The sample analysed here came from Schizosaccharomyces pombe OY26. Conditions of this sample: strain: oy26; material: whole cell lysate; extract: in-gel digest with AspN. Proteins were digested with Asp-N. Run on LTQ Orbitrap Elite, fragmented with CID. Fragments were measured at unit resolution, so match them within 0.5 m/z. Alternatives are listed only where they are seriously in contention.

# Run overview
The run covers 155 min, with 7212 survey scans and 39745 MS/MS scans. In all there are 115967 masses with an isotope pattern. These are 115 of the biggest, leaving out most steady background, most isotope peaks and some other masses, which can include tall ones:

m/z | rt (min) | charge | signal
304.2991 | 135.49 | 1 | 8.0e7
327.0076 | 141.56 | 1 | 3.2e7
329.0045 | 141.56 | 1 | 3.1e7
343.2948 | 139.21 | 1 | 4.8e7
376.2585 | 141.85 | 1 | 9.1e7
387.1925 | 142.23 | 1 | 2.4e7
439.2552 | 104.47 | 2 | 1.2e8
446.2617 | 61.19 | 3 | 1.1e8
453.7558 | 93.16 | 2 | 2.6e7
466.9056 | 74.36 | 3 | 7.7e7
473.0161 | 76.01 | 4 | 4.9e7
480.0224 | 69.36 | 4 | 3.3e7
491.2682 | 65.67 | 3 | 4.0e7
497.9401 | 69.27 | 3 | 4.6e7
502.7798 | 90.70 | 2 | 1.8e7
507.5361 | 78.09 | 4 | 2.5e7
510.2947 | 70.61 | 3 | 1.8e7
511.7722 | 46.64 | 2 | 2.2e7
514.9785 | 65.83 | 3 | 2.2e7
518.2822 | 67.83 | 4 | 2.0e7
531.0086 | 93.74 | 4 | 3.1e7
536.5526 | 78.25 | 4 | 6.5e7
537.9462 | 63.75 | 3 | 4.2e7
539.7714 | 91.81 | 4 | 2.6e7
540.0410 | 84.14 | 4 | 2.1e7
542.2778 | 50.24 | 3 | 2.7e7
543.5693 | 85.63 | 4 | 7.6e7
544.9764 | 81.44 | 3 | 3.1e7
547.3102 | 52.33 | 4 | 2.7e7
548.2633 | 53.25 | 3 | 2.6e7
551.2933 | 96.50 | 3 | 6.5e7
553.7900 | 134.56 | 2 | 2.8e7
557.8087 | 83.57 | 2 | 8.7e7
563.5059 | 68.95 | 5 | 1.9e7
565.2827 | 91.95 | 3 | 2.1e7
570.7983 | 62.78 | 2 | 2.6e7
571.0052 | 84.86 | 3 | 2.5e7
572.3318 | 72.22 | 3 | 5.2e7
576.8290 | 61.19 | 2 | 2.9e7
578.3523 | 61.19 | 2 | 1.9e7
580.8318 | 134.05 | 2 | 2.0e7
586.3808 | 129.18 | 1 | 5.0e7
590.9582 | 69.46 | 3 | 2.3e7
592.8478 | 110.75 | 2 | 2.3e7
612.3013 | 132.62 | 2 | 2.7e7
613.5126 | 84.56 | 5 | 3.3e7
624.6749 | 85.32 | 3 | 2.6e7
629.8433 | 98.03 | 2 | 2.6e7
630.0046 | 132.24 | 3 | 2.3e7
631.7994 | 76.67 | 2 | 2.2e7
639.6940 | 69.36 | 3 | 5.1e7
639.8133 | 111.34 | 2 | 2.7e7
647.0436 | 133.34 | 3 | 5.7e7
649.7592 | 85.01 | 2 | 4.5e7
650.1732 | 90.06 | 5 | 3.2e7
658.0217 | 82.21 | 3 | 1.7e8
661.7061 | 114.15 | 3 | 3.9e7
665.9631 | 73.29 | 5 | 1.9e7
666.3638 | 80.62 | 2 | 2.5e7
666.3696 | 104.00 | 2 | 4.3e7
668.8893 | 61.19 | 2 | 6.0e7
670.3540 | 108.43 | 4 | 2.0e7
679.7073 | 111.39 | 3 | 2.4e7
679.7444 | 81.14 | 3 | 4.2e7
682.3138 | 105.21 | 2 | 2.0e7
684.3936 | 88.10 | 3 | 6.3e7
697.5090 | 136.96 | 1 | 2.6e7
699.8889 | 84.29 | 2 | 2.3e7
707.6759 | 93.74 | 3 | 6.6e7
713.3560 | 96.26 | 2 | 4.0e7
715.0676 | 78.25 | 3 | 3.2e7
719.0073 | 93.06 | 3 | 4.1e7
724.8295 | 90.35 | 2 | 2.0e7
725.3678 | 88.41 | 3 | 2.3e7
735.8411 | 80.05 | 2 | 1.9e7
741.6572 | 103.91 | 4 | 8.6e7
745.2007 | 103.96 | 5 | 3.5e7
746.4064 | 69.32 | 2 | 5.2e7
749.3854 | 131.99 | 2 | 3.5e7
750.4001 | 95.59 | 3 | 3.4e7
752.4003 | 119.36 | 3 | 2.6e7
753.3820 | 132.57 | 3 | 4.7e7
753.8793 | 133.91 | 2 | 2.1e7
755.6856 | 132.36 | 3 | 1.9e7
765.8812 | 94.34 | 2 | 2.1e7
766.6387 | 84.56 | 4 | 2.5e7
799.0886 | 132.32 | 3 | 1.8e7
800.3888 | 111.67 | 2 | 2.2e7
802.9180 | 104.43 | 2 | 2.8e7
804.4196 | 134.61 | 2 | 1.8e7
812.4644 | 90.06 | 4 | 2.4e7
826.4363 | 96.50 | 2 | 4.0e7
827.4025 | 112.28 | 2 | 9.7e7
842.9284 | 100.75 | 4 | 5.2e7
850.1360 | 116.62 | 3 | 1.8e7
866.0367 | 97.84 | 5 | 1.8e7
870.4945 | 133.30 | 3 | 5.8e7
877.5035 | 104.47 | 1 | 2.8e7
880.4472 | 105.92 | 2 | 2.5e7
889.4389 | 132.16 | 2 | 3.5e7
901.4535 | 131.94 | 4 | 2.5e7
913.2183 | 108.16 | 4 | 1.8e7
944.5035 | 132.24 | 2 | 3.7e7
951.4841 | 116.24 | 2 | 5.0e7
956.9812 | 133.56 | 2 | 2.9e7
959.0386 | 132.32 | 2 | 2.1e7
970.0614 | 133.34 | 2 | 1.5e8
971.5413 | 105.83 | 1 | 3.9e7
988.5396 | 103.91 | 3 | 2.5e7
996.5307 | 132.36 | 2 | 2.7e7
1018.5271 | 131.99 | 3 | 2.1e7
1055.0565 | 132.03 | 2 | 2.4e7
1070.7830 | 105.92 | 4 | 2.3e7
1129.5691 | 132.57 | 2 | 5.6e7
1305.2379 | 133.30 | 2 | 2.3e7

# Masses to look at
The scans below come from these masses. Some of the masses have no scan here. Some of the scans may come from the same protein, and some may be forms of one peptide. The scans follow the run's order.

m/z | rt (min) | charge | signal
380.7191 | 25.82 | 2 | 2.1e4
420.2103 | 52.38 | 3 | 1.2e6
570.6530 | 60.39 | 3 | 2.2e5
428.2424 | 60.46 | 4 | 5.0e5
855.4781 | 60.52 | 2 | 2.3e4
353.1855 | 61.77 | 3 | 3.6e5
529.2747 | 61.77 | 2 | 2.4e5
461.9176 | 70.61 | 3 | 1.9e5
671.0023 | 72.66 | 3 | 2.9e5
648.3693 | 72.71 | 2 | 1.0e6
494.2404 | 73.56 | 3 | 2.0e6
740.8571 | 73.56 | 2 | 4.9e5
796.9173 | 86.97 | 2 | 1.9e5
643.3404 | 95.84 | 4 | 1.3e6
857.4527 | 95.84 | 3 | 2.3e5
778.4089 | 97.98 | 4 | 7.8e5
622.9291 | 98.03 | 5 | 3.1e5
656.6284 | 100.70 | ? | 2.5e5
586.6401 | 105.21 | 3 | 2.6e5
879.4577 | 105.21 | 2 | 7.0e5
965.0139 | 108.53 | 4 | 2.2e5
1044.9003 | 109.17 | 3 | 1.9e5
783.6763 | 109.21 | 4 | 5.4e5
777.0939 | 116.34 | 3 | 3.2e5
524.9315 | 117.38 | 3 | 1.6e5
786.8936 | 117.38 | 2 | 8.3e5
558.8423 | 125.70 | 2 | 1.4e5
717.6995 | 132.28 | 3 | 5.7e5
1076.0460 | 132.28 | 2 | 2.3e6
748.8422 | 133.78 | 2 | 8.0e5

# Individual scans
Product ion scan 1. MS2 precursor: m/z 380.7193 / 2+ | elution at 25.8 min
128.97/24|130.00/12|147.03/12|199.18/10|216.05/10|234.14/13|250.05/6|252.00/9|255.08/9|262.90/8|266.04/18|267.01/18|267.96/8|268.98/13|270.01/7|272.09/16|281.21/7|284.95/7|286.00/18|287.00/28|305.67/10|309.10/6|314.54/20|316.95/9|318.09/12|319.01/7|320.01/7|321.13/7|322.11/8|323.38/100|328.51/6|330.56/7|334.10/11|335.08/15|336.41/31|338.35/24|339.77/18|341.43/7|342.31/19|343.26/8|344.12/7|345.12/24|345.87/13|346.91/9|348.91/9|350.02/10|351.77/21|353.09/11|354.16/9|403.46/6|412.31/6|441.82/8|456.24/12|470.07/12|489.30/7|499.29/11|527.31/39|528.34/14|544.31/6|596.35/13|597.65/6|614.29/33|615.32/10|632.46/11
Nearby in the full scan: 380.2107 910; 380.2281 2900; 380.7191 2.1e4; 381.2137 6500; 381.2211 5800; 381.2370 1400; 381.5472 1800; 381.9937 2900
Top candidate: DRALASK (confidence 0.75); alternatively DRIAASK (confidence 0.15)
More than one peptide fits the precursor and some of the fragments.
Identified fragments (first sequence):
147.03 y1
234.14 y2
255.08 b2-NH3
272.09 b2
323.38 y6++
456.24 b4
489.30 y5
527.31 b5
528.34 b5 isotope
596.35 b6-H2O
614.29 b6
615.32 b6 isotope

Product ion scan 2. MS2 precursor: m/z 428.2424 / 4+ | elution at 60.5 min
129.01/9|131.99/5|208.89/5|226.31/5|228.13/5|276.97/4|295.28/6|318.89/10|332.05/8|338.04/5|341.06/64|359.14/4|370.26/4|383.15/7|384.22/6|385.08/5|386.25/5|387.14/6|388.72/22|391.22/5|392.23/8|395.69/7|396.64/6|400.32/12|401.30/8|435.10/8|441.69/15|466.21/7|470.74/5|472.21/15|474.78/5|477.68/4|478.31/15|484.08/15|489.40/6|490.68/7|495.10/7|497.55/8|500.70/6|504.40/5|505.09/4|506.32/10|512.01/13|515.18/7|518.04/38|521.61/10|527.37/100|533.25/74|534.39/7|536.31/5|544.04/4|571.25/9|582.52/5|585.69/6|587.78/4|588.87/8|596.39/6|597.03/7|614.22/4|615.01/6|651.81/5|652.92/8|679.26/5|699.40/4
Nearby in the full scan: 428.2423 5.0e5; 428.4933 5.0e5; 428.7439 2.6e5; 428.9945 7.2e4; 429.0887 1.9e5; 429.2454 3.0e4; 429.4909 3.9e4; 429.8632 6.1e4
Top candidate: (ac)-AKKLSSPKEYKEFI (confidence 0.99)
From: 4-nitrophenylphosphatase (pho2, Q00472)
Identified fragments:
370.26 b3
392.23 b10+++
441.69 b8++ or y11-H2O+++
497.55 b9-H2O++
506.32 b9++
527.37 y8++
533.25 y13+++
536.31 y4
571.25 y9++
699.40 y5

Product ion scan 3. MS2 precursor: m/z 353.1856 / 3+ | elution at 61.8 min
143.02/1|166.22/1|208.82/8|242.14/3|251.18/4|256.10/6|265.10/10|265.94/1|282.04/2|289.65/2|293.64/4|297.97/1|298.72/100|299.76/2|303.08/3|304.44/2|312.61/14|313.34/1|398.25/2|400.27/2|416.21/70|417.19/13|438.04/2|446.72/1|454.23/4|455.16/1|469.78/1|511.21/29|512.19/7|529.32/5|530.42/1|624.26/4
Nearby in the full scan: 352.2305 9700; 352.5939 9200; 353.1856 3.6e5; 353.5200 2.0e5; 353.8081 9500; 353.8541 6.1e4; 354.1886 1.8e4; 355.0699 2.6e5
Top candidate: EERGGIIHF (confidence 0.99)
From: Acetolactate synthase, mitochondrial (ilv1, P36620)
Identified fragments:
265.10 b5++ or y4++
293.64 y5++
303.08 y2
312.61 b6-H2O++
400.27 y7++
416.21 y3
417.19 y3 isotope
454.23 b4-H2O
455.16 b4-H2O isotope
511.21 b5-H2O
512.19 b5-H2O isotope
624.26 b6-H2O

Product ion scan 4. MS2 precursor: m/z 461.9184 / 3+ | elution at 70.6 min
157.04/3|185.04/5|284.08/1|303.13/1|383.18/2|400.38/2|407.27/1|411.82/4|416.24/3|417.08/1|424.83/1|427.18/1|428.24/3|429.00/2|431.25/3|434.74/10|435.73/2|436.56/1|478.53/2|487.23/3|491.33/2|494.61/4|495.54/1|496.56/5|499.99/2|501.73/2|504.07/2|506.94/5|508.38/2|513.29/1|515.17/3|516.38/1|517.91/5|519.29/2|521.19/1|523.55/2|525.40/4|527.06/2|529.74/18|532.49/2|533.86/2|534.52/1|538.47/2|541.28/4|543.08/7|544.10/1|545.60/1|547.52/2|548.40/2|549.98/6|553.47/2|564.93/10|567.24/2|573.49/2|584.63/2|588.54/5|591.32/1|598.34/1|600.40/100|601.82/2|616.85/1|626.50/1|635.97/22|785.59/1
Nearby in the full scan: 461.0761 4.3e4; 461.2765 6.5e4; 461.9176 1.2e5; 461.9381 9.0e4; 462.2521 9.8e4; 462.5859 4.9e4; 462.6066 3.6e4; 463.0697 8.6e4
Top candidate: LAAAEERGGIIHF (confidence 0.99)
From: Acetolactate synthase, mitochondrial (ilv1, P36620)
Identified fragments:
185.04 b2
416.24 y3
529.74 y9++
541.28 b11++
564.93 y10++
600.40 y11++
635.97 y12++

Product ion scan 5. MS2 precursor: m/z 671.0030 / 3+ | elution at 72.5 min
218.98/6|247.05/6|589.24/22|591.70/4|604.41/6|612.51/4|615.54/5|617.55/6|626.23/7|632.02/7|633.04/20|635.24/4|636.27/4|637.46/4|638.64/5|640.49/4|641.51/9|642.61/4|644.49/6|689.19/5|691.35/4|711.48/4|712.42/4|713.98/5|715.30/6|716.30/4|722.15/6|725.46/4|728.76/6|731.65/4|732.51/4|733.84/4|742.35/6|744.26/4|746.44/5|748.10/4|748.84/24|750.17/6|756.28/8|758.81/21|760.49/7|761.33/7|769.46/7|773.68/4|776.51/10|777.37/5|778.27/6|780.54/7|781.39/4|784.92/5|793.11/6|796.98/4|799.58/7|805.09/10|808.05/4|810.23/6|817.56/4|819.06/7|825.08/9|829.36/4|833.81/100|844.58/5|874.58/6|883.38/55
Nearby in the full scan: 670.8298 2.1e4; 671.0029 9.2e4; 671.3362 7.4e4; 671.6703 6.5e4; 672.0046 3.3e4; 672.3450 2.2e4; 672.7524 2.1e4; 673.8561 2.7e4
Top candidate: DMVGISRSC(cam)TKWNVMVK (confidence 0.99)
From: Acetolactate synthase, mitochondrial (ilv1, P36620)
Identified fragments:
247.05 b2
589.24 y15+++ or b15+++
633.04 y16+++
748.84 y12++
776.51 y6
777.37 y6 isotope
805.09 y13++
833.81 y14++
883.38 b15++ or y15++

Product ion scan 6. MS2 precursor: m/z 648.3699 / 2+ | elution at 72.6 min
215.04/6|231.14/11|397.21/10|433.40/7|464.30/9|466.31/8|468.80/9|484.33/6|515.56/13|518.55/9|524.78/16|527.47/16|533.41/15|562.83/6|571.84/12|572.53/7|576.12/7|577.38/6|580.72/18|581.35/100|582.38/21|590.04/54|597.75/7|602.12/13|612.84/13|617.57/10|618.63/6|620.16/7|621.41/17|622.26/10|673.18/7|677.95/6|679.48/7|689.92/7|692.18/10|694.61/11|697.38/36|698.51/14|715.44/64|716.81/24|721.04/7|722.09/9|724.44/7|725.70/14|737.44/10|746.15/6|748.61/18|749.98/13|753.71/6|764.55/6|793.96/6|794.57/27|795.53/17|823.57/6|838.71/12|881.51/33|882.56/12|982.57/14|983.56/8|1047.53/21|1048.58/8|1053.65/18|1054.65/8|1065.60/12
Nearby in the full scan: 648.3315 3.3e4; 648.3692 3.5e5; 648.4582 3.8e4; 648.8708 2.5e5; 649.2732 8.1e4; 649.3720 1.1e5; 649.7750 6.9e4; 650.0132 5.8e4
Top candidate: EIATSGRPGPVLV (confidence 0.98)
From: Acetolactate synthase, mitochondrial (ilv1, P36620)
Identified fragments:
215.04 a2
231.14 y2
397.21 b4-H2O
466.31 y5-H2O
527.47 y11++
533.41 b11++
581.35 y6
582.38 y6 isotope
590.04 b12++
697.38 b7-H2O
698.51 b7-H2O isotope
715.44 b7
737.44 y7
794.57 y8
795.53 y8 isotope
881.51 y9
882.56 y9 isotope
982.57 y10
983.56 y10 isotope
1047.53 b11-H2O
1053.65 y11
1054.65 y11 isotope
1065.60 b11

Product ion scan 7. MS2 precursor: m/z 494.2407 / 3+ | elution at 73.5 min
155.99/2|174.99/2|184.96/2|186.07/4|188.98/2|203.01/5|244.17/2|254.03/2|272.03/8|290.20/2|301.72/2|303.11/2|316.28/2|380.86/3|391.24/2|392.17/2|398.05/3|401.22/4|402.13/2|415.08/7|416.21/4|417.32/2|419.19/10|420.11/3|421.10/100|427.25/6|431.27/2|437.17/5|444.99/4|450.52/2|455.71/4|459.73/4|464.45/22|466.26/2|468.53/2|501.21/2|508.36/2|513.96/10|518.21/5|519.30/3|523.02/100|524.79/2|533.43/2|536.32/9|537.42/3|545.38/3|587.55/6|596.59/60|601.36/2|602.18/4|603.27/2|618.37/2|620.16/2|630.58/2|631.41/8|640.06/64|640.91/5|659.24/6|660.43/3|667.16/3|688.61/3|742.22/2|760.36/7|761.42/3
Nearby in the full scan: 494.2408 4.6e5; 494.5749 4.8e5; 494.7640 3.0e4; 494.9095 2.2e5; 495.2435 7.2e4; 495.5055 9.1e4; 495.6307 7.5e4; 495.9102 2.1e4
Top candidate: DSSFVGKTGGEIFH (confidence 0.99)
From: Acetolactate synthase, mitochondrial (ilv1, P36620)
Identified fragments:
155.99 y1
203.01 b2
272.03 b3-H2O
380.86 y7++
419.19 b4-H2O
420.11 b4-H2O isotope
437.17 b4
464.45 y9-H2O++
513.96 y10-H2O++
518.21 b5-H2O
523.02 y10++
536.32 b5
537.42 b5 isotope
545.38 y4
596.59 y11++
602.18 y5
603.27 y5 isotope
640.06 y12++
659.24 y6
660.43 y6 isotope
760.36 y7
761.42 y7 isotope

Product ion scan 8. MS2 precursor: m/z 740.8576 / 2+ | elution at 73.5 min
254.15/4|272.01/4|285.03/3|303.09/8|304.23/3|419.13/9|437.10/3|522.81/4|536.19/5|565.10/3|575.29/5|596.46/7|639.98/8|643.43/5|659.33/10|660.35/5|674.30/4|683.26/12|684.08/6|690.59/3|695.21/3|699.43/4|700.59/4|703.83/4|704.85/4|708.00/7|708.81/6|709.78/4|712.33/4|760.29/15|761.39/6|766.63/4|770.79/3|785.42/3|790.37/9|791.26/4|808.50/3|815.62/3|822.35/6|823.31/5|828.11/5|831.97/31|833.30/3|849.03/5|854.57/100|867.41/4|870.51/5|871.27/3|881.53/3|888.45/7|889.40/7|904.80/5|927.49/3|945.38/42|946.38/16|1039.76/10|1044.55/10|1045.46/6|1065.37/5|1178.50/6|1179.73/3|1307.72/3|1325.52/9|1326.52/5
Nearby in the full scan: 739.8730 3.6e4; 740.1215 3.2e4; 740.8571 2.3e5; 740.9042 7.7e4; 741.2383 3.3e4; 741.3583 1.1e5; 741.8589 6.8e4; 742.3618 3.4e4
The same neutral mass as scan 7, at another charge and at about the same time. The peaks in common include scan 7's b4, b5, y6, y7, y10++ and y12++.
Top candidate: DSSFVGKTGGEIFH (confidence 0.99)
From: Acetolactate synthase, mitochondrial (ilv1, P36620)
Identified fragments:
272.01 b3-H2O
285.03 y2-H2O
303.09 y2
419.13 b4-H2O
437.10 b4
522.81 y10++
536.19 b5
575.29 b6-H2O
639.98 y12++
659.33 y6
660.35 y6 isotope
683.26 y13++
760.29 y7
761.39 y7 isotope
822.35 b8
888.45 y8
927.49 y9-H2O
945.38 y9
946.38 y9 isotope
1044.55 y10
1045.46 y10 isotope
1065.37 b11
1178.50 b12
1325.52 b13
1326.52 b13 isotope

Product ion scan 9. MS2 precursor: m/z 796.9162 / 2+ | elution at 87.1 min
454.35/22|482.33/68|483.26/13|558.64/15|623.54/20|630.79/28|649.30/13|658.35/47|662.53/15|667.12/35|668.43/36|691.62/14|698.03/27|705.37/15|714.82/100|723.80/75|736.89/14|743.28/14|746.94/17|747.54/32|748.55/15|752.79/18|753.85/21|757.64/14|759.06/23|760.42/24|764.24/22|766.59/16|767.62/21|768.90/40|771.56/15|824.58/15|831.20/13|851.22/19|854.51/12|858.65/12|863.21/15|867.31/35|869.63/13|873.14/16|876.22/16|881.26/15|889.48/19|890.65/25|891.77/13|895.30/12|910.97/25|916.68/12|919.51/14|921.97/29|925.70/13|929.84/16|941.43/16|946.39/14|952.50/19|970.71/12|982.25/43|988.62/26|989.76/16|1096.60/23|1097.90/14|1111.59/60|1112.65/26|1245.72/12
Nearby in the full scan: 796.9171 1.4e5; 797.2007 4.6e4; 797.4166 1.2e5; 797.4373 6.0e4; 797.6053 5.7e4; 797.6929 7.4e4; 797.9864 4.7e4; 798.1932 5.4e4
Top candidate: DRPIPPVNVGAESIE (confidence 0.98)
From: DNA-directed RNA polymerase I subunit rpa49 (rpa49, O14086)
Identified fragments:
454.35 a4
482.33 b4
483.26 b4 isotope
658.35 b6-H2O
667.12 b13++
889.48 b8
988.62 b9
989.76 b9 isotope
1111.59 y11
1112.65 y11 isotope
1245.72 b12

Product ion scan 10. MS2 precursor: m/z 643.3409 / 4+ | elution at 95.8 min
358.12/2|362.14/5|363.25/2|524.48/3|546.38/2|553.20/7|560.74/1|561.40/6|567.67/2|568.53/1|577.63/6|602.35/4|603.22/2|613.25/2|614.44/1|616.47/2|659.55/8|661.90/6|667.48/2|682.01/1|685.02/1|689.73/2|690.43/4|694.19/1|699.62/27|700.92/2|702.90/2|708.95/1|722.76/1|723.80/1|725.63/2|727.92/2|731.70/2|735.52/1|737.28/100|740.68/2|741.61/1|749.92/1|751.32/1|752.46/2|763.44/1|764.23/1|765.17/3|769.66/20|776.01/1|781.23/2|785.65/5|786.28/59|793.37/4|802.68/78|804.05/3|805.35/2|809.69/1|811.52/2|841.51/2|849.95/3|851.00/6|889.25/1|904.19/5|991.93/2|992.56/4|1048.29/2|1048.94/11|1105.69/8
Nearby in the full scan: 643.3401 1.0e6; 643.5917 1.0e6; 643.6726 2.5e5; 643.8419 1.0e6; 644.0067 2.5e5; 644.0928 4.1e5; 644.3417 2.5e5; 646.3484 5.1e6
Top candidate: DMMLKHNVKHVFGYPGGAILPVF (confidence 0.99)
From: Acetolactate synthase, mitochondrial (ilv1, P36620)
Identified fragments:
362.14 y3
363.25 y3 isotope
602.35 b5-NH3
603.22 b5-NH3 isotope
659.55 y6
699.62 b19+++
737.28 y14++ or b20+++
769.66 b13++ or b21+++
802.68 b22+++
991.93 b18++
1048.94 b19++

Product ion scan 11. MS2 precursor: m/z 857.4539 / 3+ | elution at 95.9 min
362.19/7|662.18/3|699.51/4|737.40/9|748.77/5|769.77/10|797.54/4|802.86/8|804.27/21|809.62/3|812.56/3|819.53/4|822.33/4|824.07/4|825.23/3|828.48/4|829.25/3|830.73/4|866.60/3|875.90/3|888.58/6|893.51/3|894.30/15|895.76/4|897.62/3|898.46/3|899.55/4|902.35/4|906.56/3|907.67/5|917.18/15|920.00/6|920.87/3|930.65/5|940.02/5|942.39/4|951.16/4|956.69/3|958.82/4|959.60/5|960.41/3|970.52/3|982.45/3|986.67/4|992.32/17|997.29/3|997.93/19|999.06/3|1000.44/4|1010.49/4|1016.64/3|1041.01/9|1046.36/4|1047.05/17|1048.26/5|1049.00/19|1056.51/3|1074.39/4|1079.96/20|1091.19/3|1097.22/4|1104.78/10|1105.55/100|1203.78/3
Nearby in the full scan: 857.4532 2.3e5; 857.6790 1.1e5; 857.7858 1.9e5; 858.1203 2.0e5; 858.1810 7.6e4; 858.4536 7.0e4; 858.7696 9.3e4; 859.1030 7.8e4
The same neutral mass as scan 10, at another charge and at about the same time. The peaks in common include that scan's b18++, b19++ and y3.
Top candidate: DMMLKHNVKHVFGYPGGAILPVF (confidence 0.90)
From: Acetolactate synthase, mitochondrial (ilv1, P36620)
Identified fragments:
362.19 y3
737.40 y14++ or b20+++
769.77 b13++ or b21+++
992.32 b18++
1041.01 y19++
1049.00 b19++
1105.55 b20++

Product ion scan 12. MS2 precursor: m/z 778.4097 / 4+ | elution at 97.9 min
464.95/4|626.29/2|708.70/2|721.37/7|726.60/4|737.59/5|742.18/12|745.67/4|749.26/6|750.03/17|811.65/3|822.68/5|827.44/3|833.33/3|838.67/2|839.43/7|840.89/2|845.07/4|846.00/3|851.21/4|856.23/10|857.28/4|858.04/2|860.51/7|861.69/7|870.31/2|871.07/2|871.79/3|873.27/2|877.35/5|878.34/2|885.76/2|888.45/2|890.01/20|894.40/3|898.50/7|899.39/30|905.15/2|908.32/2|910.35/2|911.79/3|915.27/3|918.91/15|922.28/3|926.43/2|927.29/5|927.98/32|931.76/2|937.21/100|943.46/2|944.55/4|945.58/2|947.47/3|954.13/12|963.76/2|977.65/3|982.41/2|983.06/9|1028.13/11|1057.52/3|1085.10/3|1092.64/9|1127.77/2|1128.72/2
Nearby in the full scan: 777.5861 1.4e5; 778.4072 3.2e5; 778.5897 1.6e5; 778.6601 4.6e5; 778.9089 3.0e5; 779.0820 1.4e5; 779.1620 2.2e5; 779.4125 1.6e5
Top candidate: DDRVTGNVSLFAPQARLAAAEERGGIIHF (confidence 0.90)
From: Acetolactate synthase, mitochondrial (ilv1, P36620)
Identified fragments:
899.39 b26+++
918.91 y17++
937.21 b27+++
944.55 b9
945.58 b9 isotope
954.13 y18++
983.06 b19-H2O++
1128.72 y10

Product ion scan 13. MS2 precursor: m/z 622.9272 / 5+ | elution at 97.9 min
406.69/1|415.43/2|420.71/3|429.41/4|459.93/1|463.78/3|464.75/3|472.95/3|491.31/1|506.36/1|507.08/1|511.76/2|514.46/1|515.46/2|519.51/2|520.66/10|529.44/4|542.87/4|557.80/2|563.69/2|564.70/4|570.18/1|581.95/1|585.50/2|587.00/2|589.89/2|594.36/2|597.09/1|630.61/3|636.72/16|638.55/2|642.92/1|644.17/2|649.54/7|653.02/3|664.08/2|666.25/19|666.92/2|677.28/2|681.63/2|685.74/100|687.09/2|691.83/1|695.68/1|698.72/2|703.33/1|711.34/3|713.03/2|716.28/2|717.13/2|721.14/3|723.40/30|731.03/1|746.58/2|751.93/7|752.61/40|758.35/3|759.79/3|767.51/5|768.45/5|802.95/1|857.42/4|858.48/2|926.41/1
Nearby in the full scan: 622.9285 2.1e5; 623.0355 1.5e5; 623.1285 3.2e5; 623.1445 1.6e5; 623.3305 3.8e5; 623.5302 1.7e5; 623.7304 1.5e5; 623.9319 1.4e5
Top candidate: DDRVTGNVSLFAPQARLAAAEERGGIIHF (confidence 0.90)
From: Acetolactate synthase, mitochondrial (ilv1, P36620)
Identified fragments:
636.72 y18+++
685.74 y19+++ or b20+++
723.40 y20+++
758.35 b7
857.42 b8
858.48 b8 isotope

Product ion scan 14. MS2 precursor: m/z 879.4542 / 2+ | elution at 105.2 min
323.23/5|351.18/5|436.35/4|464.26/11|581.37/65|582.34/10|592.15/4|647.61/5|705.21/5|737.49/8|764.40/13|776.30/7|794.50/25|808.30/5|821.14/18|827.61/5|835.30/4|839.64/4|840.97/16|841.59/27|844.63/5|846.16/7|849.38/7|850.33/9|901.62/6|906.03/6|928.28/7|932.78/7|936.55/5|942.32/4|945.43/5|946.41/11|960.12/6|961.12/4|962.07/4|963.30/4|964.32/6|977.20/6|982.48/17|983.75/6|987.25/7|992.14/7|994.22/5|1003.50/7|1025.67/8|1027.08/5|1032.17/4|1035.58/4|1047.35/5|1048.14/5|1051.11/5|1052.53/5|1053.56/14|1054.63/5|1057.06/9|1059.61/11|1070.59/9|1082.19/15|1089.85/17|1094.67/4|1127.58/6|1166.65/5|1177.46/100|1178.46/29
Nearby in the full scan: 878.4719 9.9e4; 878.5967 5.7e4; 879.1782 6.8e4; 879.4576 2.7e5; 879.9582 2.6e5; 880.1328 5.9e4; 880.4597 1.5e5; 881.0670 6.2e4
Relative to scan 6, the neutral mass is about 462.17 Da heavier. The peaks in common include scan 6's y6, y7, y8, y10 and y11. Moved by the same mass, divided by the ion's charge: scan 6's b7 to 1177.46 (b11 here), b11++ to 764.40 (b15++ here), b12++ to 821.14 (b16++ here).
Top candidate: DEAFEIATSGRPGPVLV (confidence 0.99)
From: Acetolactate synthase, mitochondrial (ilv1, P36620)
Identified fragments:
581.37 y6
582.34 y6 isotope
592.15 b5
705.21 b6
737.49 y7
764.40 b15++
776.30 b7
794.50 y8
821.14 b16++
849.38 a8
946.41 b9-H2O
964.32 b9
982.48 y10
1003.50 b10-H2O
1035.58 y11-H2O
1053.56 y11
1054.63 y11 isotope
1166.65 y12
1177.46 b11
1178.46 b11 isotope

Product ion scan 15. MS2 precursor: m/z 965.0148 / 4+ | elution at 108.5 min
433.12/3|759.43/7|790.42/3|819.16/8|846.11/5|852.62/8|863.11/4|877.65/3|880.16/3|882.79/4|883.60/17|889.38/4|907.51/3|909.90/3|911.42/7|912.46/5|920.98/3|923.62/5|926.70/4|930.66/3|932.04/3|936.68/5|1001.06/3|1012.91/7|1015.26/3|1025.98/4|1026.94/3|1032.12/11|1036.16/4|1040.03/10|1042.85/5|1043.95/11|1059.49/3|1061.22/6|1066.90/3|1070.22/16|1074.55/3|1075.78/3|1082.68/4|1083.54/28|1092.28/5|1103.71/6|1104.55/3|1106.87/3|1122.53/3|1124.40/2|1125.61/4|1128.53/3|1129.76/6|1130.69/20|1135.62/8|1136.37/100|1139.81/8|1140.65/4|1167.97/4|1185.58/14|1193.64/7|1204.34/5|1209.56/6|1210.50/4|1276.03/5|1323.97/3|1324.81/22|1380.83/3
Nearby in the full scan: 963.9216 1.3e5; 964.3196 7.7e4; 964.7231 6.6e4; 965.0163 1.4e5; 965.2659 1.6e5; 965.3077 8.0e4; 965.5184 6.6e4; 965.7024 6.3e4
Top candidate: DSTFPTNGKFLPGSGAISYPLIFSTGRQ(deam)PKILGKPY with an M+1 precursor (confidence 0.55); alternatively DSTFPTN(deam)GKFLPGSGAISYPLIFSTGRQPKILGKPY with an M+1 precursor (confidence 0.35)
From: 4-nitrophenylphosphatase (pho2, Q00472)
Identified fragments (first sequence):
433.12 b4-H2O
883.60 y25+++
1032.12 y29+++
1040.03 y18++
1070.22 y30+++
1083.54 y19++
1136.37 y32+++
1204.34 y22++
1324.81 y25++

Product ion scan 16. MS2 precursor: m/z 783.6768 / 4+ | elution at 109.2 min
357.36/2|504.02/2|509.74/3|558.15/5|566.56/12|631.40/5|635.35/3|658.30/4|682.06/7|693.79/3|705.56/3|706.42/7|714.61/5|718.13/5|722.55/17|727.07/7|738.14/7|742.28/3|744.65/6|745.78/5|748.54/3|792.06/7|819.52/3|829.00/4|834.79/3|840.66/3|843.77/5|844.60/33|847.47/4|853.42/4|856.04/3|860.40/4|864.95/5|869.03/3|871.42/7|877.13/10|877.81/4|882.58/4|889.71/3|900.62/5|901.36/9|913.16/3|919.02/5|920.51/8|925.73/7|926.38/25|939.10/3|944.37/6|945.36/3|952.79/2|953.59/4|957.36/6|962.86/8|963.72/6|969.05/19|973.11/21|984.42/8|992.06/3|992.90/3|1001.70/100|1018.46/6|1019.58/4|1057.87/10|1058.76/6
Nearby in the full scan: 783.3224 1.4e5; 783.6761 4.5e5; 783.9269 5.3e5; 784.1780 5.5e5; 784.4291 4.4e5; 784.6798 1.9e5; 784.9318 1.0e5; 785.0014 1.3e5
Top candidate: DIQFAKNSNLGGSLLVLTGVSKEEEILEK (confidence 0.99)
From: 4-nitrophenylphosphatase (pho2, Q00472)
Identified fragments:
566.56 b10++
631.40 y5
877.13 b17-H2O++ or y25+++
1018.46 b9
1019.58 b9 isotope
1057.87 y20++

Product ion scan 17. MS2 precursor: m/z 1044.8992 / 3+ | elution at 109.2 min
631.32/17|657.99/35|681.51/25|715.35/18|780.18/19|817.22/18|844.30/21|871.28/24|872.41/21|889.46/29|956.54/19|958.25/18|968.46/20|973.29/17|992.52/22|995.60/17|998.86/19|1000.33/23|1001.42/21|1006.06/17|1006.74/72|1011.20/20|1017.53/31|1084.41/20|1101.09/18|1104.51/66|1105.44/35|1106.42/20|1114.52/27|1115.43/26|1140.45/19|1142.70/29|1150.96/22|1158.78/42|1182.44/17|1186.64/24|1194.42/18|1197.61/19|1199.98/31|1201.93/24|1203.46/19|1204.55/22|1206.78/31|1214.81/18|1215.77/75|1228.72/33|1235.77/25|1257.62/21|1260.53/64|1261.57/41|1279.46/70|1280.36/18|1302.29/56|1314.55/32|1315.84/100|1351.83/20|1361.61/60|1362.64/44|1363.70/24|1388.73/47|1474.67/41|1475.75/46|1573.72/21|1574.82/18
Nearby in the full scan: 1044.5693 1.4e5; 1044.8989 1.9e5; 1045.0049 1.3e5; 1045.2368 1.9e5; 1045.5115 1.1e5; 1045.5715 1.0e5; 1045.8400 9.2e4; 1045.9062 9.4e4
Top candidate: DIQFAKNSNLGGSLLVLTGVSKEEEILEK with an M+1 precursor (confidence 0.90); alternatively DIQFAKNSN(deam)LGGSLLVLTGVSKEEEILEK (confidence 0.10)
The 1 Da shift has two readings: isotope or deamidation.
From: 4-nitrophenylphosphatase (pho2, Q00472)
Identified fragments (first sequence):
631.32 y5
681.51 y12++
780.18 b15++
817.22 b7
844.30 y15++
889.46 y7
1017.53 y8
1104.51 y9
1105.44 y9 isotope
1114.52 y21++ or b10-NH3
1186.64 b23++ or y10-NH3
1203.46 y10
1260.53 y11
1261.57 y11 isotope
1279.46 y24++
1314.55 y25++ or b13-H2O
1315.84 b25++
1361.61 y12
1362.64 y12 isotope
1388.73 y26++
1474.67 y13
1475.75 y13 isotope
1573.72 y14
1574.82 y14 isotope

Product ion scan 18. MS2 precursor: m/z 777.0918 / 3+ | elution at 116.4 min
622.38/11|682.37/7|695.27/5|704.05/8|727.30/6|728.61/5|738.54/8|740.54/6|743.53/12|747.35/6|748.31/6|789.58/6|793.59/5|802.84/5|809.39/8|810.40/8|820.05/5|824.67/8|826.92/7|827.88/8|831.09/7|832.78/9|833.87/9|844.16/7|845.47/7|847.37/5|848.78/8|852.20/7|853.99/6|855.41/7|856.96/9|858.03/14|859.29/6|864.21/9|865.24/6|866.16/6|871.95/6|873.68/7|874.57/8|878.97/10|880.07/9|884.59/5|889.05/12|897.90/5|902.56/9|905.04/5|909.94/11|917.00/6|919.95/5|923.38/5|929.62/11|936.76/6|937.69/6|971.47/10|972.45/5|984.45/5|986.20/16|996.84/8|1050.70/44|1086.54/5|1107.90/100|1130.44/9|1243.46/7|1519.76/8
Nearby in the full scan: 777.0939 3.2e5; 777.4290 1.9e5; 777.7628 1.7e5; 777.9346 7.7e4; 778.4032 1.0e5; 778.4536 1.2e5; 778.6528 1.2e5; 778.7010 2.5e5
Top candidate: DIIPKEEFSAIYIKPLLENP (confidence 0.99)
From: DNA-directed RNA polymerase I subunit rpa49 (rpa49, O14086)
Identified fragments:
622.38 b11++
682.37 y6
704.05 b12++
864.21 b15-H2O++
923.38 y8
929.62 b16++
986.20 b17++
1050.70 b18++
1086.54 y9
1107.90 y19++ or b19++
1130.44 b10
1243.46 b11
1519.76 b13

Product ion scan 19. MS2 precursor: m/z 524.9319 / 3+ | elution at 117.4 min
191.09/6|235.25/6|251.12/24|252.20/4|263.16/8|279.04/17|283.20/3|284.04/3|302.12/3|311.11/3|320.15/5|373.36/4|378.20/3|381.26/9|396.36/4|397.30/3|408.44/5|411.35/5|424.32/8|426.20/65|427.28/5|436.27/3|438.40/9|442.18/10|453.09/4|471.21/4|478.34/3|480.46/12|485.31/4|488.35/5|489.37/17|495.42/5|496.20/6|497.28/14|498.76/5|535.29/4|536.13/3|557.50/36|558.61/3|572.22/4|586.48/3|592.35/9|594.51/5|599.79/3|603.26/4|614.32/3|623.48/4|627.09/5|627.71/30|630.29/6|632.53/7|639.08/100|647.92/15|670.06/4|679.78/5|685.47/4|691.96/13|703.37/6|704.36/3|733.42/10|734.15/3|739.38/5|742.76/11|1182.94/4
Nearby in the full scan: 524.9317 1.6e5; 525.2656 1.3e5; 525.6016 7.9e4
Top candidate: DYYVESLAKLAETA (confidence 0.99)
From: 4-nitrophenylphosphatase (pho2, Q00472)
Identified fragments:
191.09 y2
251.12 a2
279.04 b2
302.12 y3-H2O
320.15 y3
442.18 b3
471.21 b8++
535.29 b9++
557.50 y11-H2O++
614.32 y6-H2O
627.71 b11++
639.08 y12-H2O++
647.92 y12++
691.96 b12++
703.37 y7
704.36 y7 isotope
733.42 b13-H2O++
739.38 b6-H2O
742.76 b13++

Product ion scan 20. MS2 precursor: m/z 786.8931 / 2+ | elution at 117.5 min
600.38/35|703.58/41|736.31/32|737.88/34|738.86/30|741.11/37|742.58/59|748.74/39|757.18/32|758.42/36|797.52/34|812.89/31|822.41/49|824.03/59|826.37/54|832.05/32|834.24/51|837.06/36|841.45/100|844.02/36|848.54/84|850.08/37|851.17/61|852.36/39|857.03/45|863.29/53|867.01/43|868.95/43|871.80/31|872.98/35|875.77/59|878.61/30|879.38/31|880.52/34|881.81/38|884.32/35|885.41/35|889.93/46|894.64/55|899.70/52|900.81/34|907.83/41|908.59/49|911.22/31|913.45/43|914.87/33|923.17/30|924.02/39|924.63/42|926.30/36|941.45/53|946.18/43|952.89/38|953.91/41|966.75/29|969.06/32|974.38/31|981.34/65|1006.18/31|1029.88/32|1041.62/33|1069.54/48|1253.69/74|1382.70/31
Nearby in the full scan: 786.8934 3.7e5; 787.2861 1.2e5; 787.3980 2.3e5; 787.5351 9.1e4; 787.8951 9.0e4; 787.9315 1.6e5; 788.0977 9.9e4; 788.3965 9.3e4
Top candidate: DYYVESLAKLAETA (confidence 0.90)
From: 4-nitrophenylphosphatase (pho2, Q00472)
Identified fragments:
703.58 y7
757.18 b6
941.45 b8
1069.54 b9
1253.69 b11
1382.70 b12

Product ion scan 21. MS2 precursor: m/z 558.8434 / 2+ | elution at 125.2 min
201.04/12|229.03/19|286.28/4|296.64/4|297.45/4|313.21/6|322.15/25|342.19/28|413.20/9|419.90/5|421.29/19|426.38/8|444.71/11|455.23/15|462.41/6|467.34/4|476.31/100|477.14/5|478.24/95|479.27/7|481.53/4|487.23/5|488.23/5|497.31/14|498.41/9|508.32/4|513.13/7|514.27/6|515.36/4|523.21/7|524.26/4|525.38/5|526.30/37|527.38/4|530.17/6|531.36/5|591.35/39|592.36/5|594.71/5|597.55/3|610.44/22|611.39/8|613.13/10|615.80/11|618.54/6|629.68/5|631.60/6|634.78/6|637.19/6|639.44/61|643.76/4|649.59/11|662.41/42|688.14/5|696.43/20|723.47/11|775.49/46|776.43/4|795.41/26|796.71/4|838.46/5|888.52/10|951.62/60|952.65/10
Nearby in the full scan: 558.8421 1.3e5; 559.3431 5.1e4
Top candidate: DLILALGVRF (confidence 0.99)
From: Acetolactate synthase, mitochondrial (ilv1, P36620)
Identified fragments:
201.04 a2
229.03 b2
322.15 y2
342.19 b3
421.29 y3
444.71 y8++
455.23 b4
476.31 b9++
478.24 y4
479.27 y4 isotope
508.32 b5-H2O
526.30 b5
527.38 b5 isotope
591.35 y5
592.36 y5 isotope
639.44 b6
662.41 y6
696.43 b7
775.49 y7
776.43 y7 isotope
795.41 b8
888.52 y8
951.62 b9
952.65 b9 isotope

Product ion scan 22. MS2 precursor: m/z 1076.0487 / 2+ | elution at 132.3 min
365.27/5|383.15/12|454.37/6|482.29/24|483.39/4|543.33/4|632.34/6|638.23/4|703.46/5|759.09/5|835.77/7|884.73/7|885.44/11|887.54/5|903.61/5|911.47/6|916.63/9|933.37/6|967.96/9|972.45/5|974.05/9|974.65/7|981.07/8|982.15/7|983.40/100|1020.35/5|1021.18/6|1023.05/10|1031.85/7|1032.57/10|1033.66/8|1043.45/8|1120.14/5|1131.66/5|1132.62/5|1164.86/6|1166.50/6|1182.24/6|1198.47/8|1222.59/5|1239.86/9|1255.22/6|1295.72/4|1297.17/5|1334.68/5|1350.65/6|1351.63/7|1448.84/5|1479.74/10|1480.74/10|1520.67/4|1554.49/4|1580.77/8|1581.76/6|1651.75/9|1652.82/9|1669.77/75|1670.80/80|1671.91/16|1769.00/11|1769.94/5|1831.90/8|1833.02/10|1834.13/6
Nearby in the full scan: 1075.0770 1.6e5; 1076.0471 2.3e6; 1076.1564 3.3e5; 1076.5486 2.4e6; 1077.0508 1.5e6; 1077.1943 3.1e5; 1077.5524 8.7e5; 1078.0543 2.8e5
Against scan 19, the neutral mass is about 578.31 Da heavier. Shared peaks include scan 19's y7. Shifted by that mass, divided by the ion's charge: that scan's b3 to 1020.35 (b9 here), b11++ to 916.63 (b17++ here), b12++ to 981.07 (b18++ here).
Top candidate: DAPVVPDYYVESLAKLAETA (confidence 0.99)
From: 4-nitrophenylphosphatase (pho2, Q00472)
Identified fragments:
365.27 b4-H2O
383.15 b4
454.37 a5
482.29 b5
483.39 b5 isotope
632.34 y6
703.46 y7
885.44 y9-H2O or y16++
903.61 y9
916.63 b17++
974.05 y18-H2O++
981.07 b18++
983.40 y18++
1020.35 b9
1032.57 y10
1033.66 y10 isotope
1131.66 y11
1651.75 y15-H2O
1669.77 y15
1670.80 y15 isotope
1769.00 y16
1769.94 y16 isotope
1831.90 b17
1833.02 b17 isotope

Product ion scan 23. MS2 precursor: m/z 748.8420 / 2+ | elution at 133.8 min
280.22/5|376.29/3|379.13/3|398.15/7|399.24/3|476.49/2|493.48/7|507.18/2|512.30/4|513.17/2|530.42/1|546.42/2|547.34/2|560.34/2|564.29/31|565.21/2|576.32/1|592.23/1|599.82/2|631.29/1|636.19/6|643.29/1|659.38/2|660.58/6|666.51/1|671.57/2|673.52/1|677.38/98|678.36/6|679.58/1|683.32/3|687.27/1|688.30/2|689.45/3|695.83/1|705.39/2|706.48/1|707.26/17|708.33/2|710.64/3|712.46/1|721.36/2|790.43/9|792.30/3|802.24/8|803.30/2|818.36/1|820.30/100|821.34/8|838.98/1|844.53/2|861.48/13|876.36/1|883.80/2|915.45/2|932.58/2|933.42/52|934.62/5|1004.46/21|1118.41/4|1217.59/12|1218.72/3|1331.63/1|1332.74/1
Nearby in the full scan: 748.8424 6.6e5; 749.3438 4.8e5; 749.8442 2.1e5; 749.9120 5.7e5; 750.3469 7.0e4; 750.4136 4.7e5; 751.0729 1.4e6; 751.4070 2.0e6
Top candidate: DEMMEAIIANVNF (confidence 0.99)
From: 4-nitrophenylphosphatase (pho2, Q00472)
Identified fragments:
280.22 y2
376.29 b3
379.13 y3
546.42 y5-H2O
547.34 y5-NH3
564.29 y5
565.21 y5 isotope
636.19 b5
659.38 y6-H2O
677.38 y6
678.36 y6 isotope
707.26 b6
708.33 b6 isotope
790.43 y7
792.30 a7
802.24 b7-H2O
803.30 b7-H2O isotope
820.30 b7
821.34 b7 isotope
861.48 y8
915.45 b8-H2O
933.42 b8
934.62 b8 isotope
1004.46 b9
1118.41 b10
1217.59 b11
1218.72 b11 isotope
1331.63 b12
1332.74 b12 isotope

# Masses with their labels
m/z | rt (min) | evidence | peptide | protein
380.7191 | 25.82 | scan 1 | DRALASK (uncertain) | -
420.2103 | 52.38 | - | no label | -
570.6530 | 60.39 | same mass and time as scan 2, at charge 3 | (ac)-AKKLSSPKEYKEFI | pho2
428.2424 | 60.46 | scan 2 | (ac)-AKKLSSPKEYKEFI | pho2
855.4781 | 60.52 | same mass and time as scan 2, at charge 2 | (ac)-AKKLSSPKEYKEFI | pho2
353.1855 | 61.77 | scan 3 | EERGGIIHF | ilv1
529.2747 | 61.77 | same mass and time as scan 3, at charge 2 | EERGGIIHF | ilv1
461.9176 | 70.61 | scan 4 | LAAAEERGGIIHF | ilv1
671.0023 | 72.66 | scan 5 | DMVGISRSC(cam)TKWNVMVK | ilv1
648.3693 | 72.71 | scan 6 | EIATSGRPGPVLV | ilv1
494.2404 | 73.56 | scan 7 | DSSFVGKTGGEIFH | ilv1
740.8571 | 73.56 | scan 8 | DSSFVGKTGGEIFH | ilv1
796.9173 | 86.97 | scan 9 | DRPIPPVNVGAESIE | rpa49
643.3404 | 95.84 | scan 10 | DMMLKHNVKHVFGYPGGAILPVF | ilv1
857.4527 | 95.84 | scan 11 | DMMLKHNVKHVFGYPGGAILPVF | ilv1
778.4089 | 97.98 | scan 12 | DDRVTGNVSLFAPQARLAAAEERGGIIHF | ilv1
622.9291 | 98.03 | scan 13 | DDRVTGNVSLFAPQARLAAAEERGGIIHF | ilv1
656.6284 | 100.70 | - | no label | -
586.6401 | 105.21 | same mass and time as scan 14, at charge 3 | DEAFEIATSGRPGPVLV | ilv1
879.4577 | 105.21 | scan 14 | DEAFEIATSGRPGPVLV | ilv1
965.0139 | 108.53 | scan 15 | DSTFPTNGKFLPGSGAISYPLIFSTGRQ(deam)PKILGKPY with an M+1 precursor (uncertain) | pho2
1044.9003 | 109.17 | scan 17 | DIQFAKNSNLGGSLLVLTGVSKEEEILEK with an M+1 precursor | pho2
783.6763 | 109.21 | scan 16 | DIQFAKNSNLGGSLLVLTGVSKEEEILEK | pho2
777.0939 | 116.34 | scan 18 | DIIPKEEFSAIYIKPLLENP | rpa49
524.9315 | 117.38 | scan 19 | DYYVESLAKLAETA | pho2
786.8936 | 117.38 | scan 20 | DYYVESLAKLAETA | pho2
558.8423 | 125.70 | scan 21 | DLILALGVRF | ilv1
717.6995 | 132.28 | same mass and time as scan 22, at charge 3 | DAPVVPDYYVESLAKLAETA | pho2
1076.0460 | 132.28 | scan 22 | DAPVVPDYYVESLAKLAETA | pho2
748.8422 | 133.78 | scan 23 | DEMMEAIIANVNF | pho2

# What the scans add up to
- Scans 2, 15, 16, 17, 19, 20, 22 and 23: 6 peptides of 4-nitrophenylphosphatase (pho2, Q00472). These scans cover residues 2-15, 187-235 and 250-298 of its 298 residues.
- Scans 3, 4, 5, 6, 7, 8, 10, 11, 12, 13, 14 and 21: 9 peptides of Acetolactate synthase, mitochondrial (ilv1, P36620). These scans cover residues 81-117, 200-216, 226-242 and 364-402 of its 669 residues.
- Scans 9 and 18: 2 peptides of DNA-directed RNA polymerase I subunit rpa49 (rpa49, O14086). These scans cover residues 202-216 and 223-242 of its 425 residues.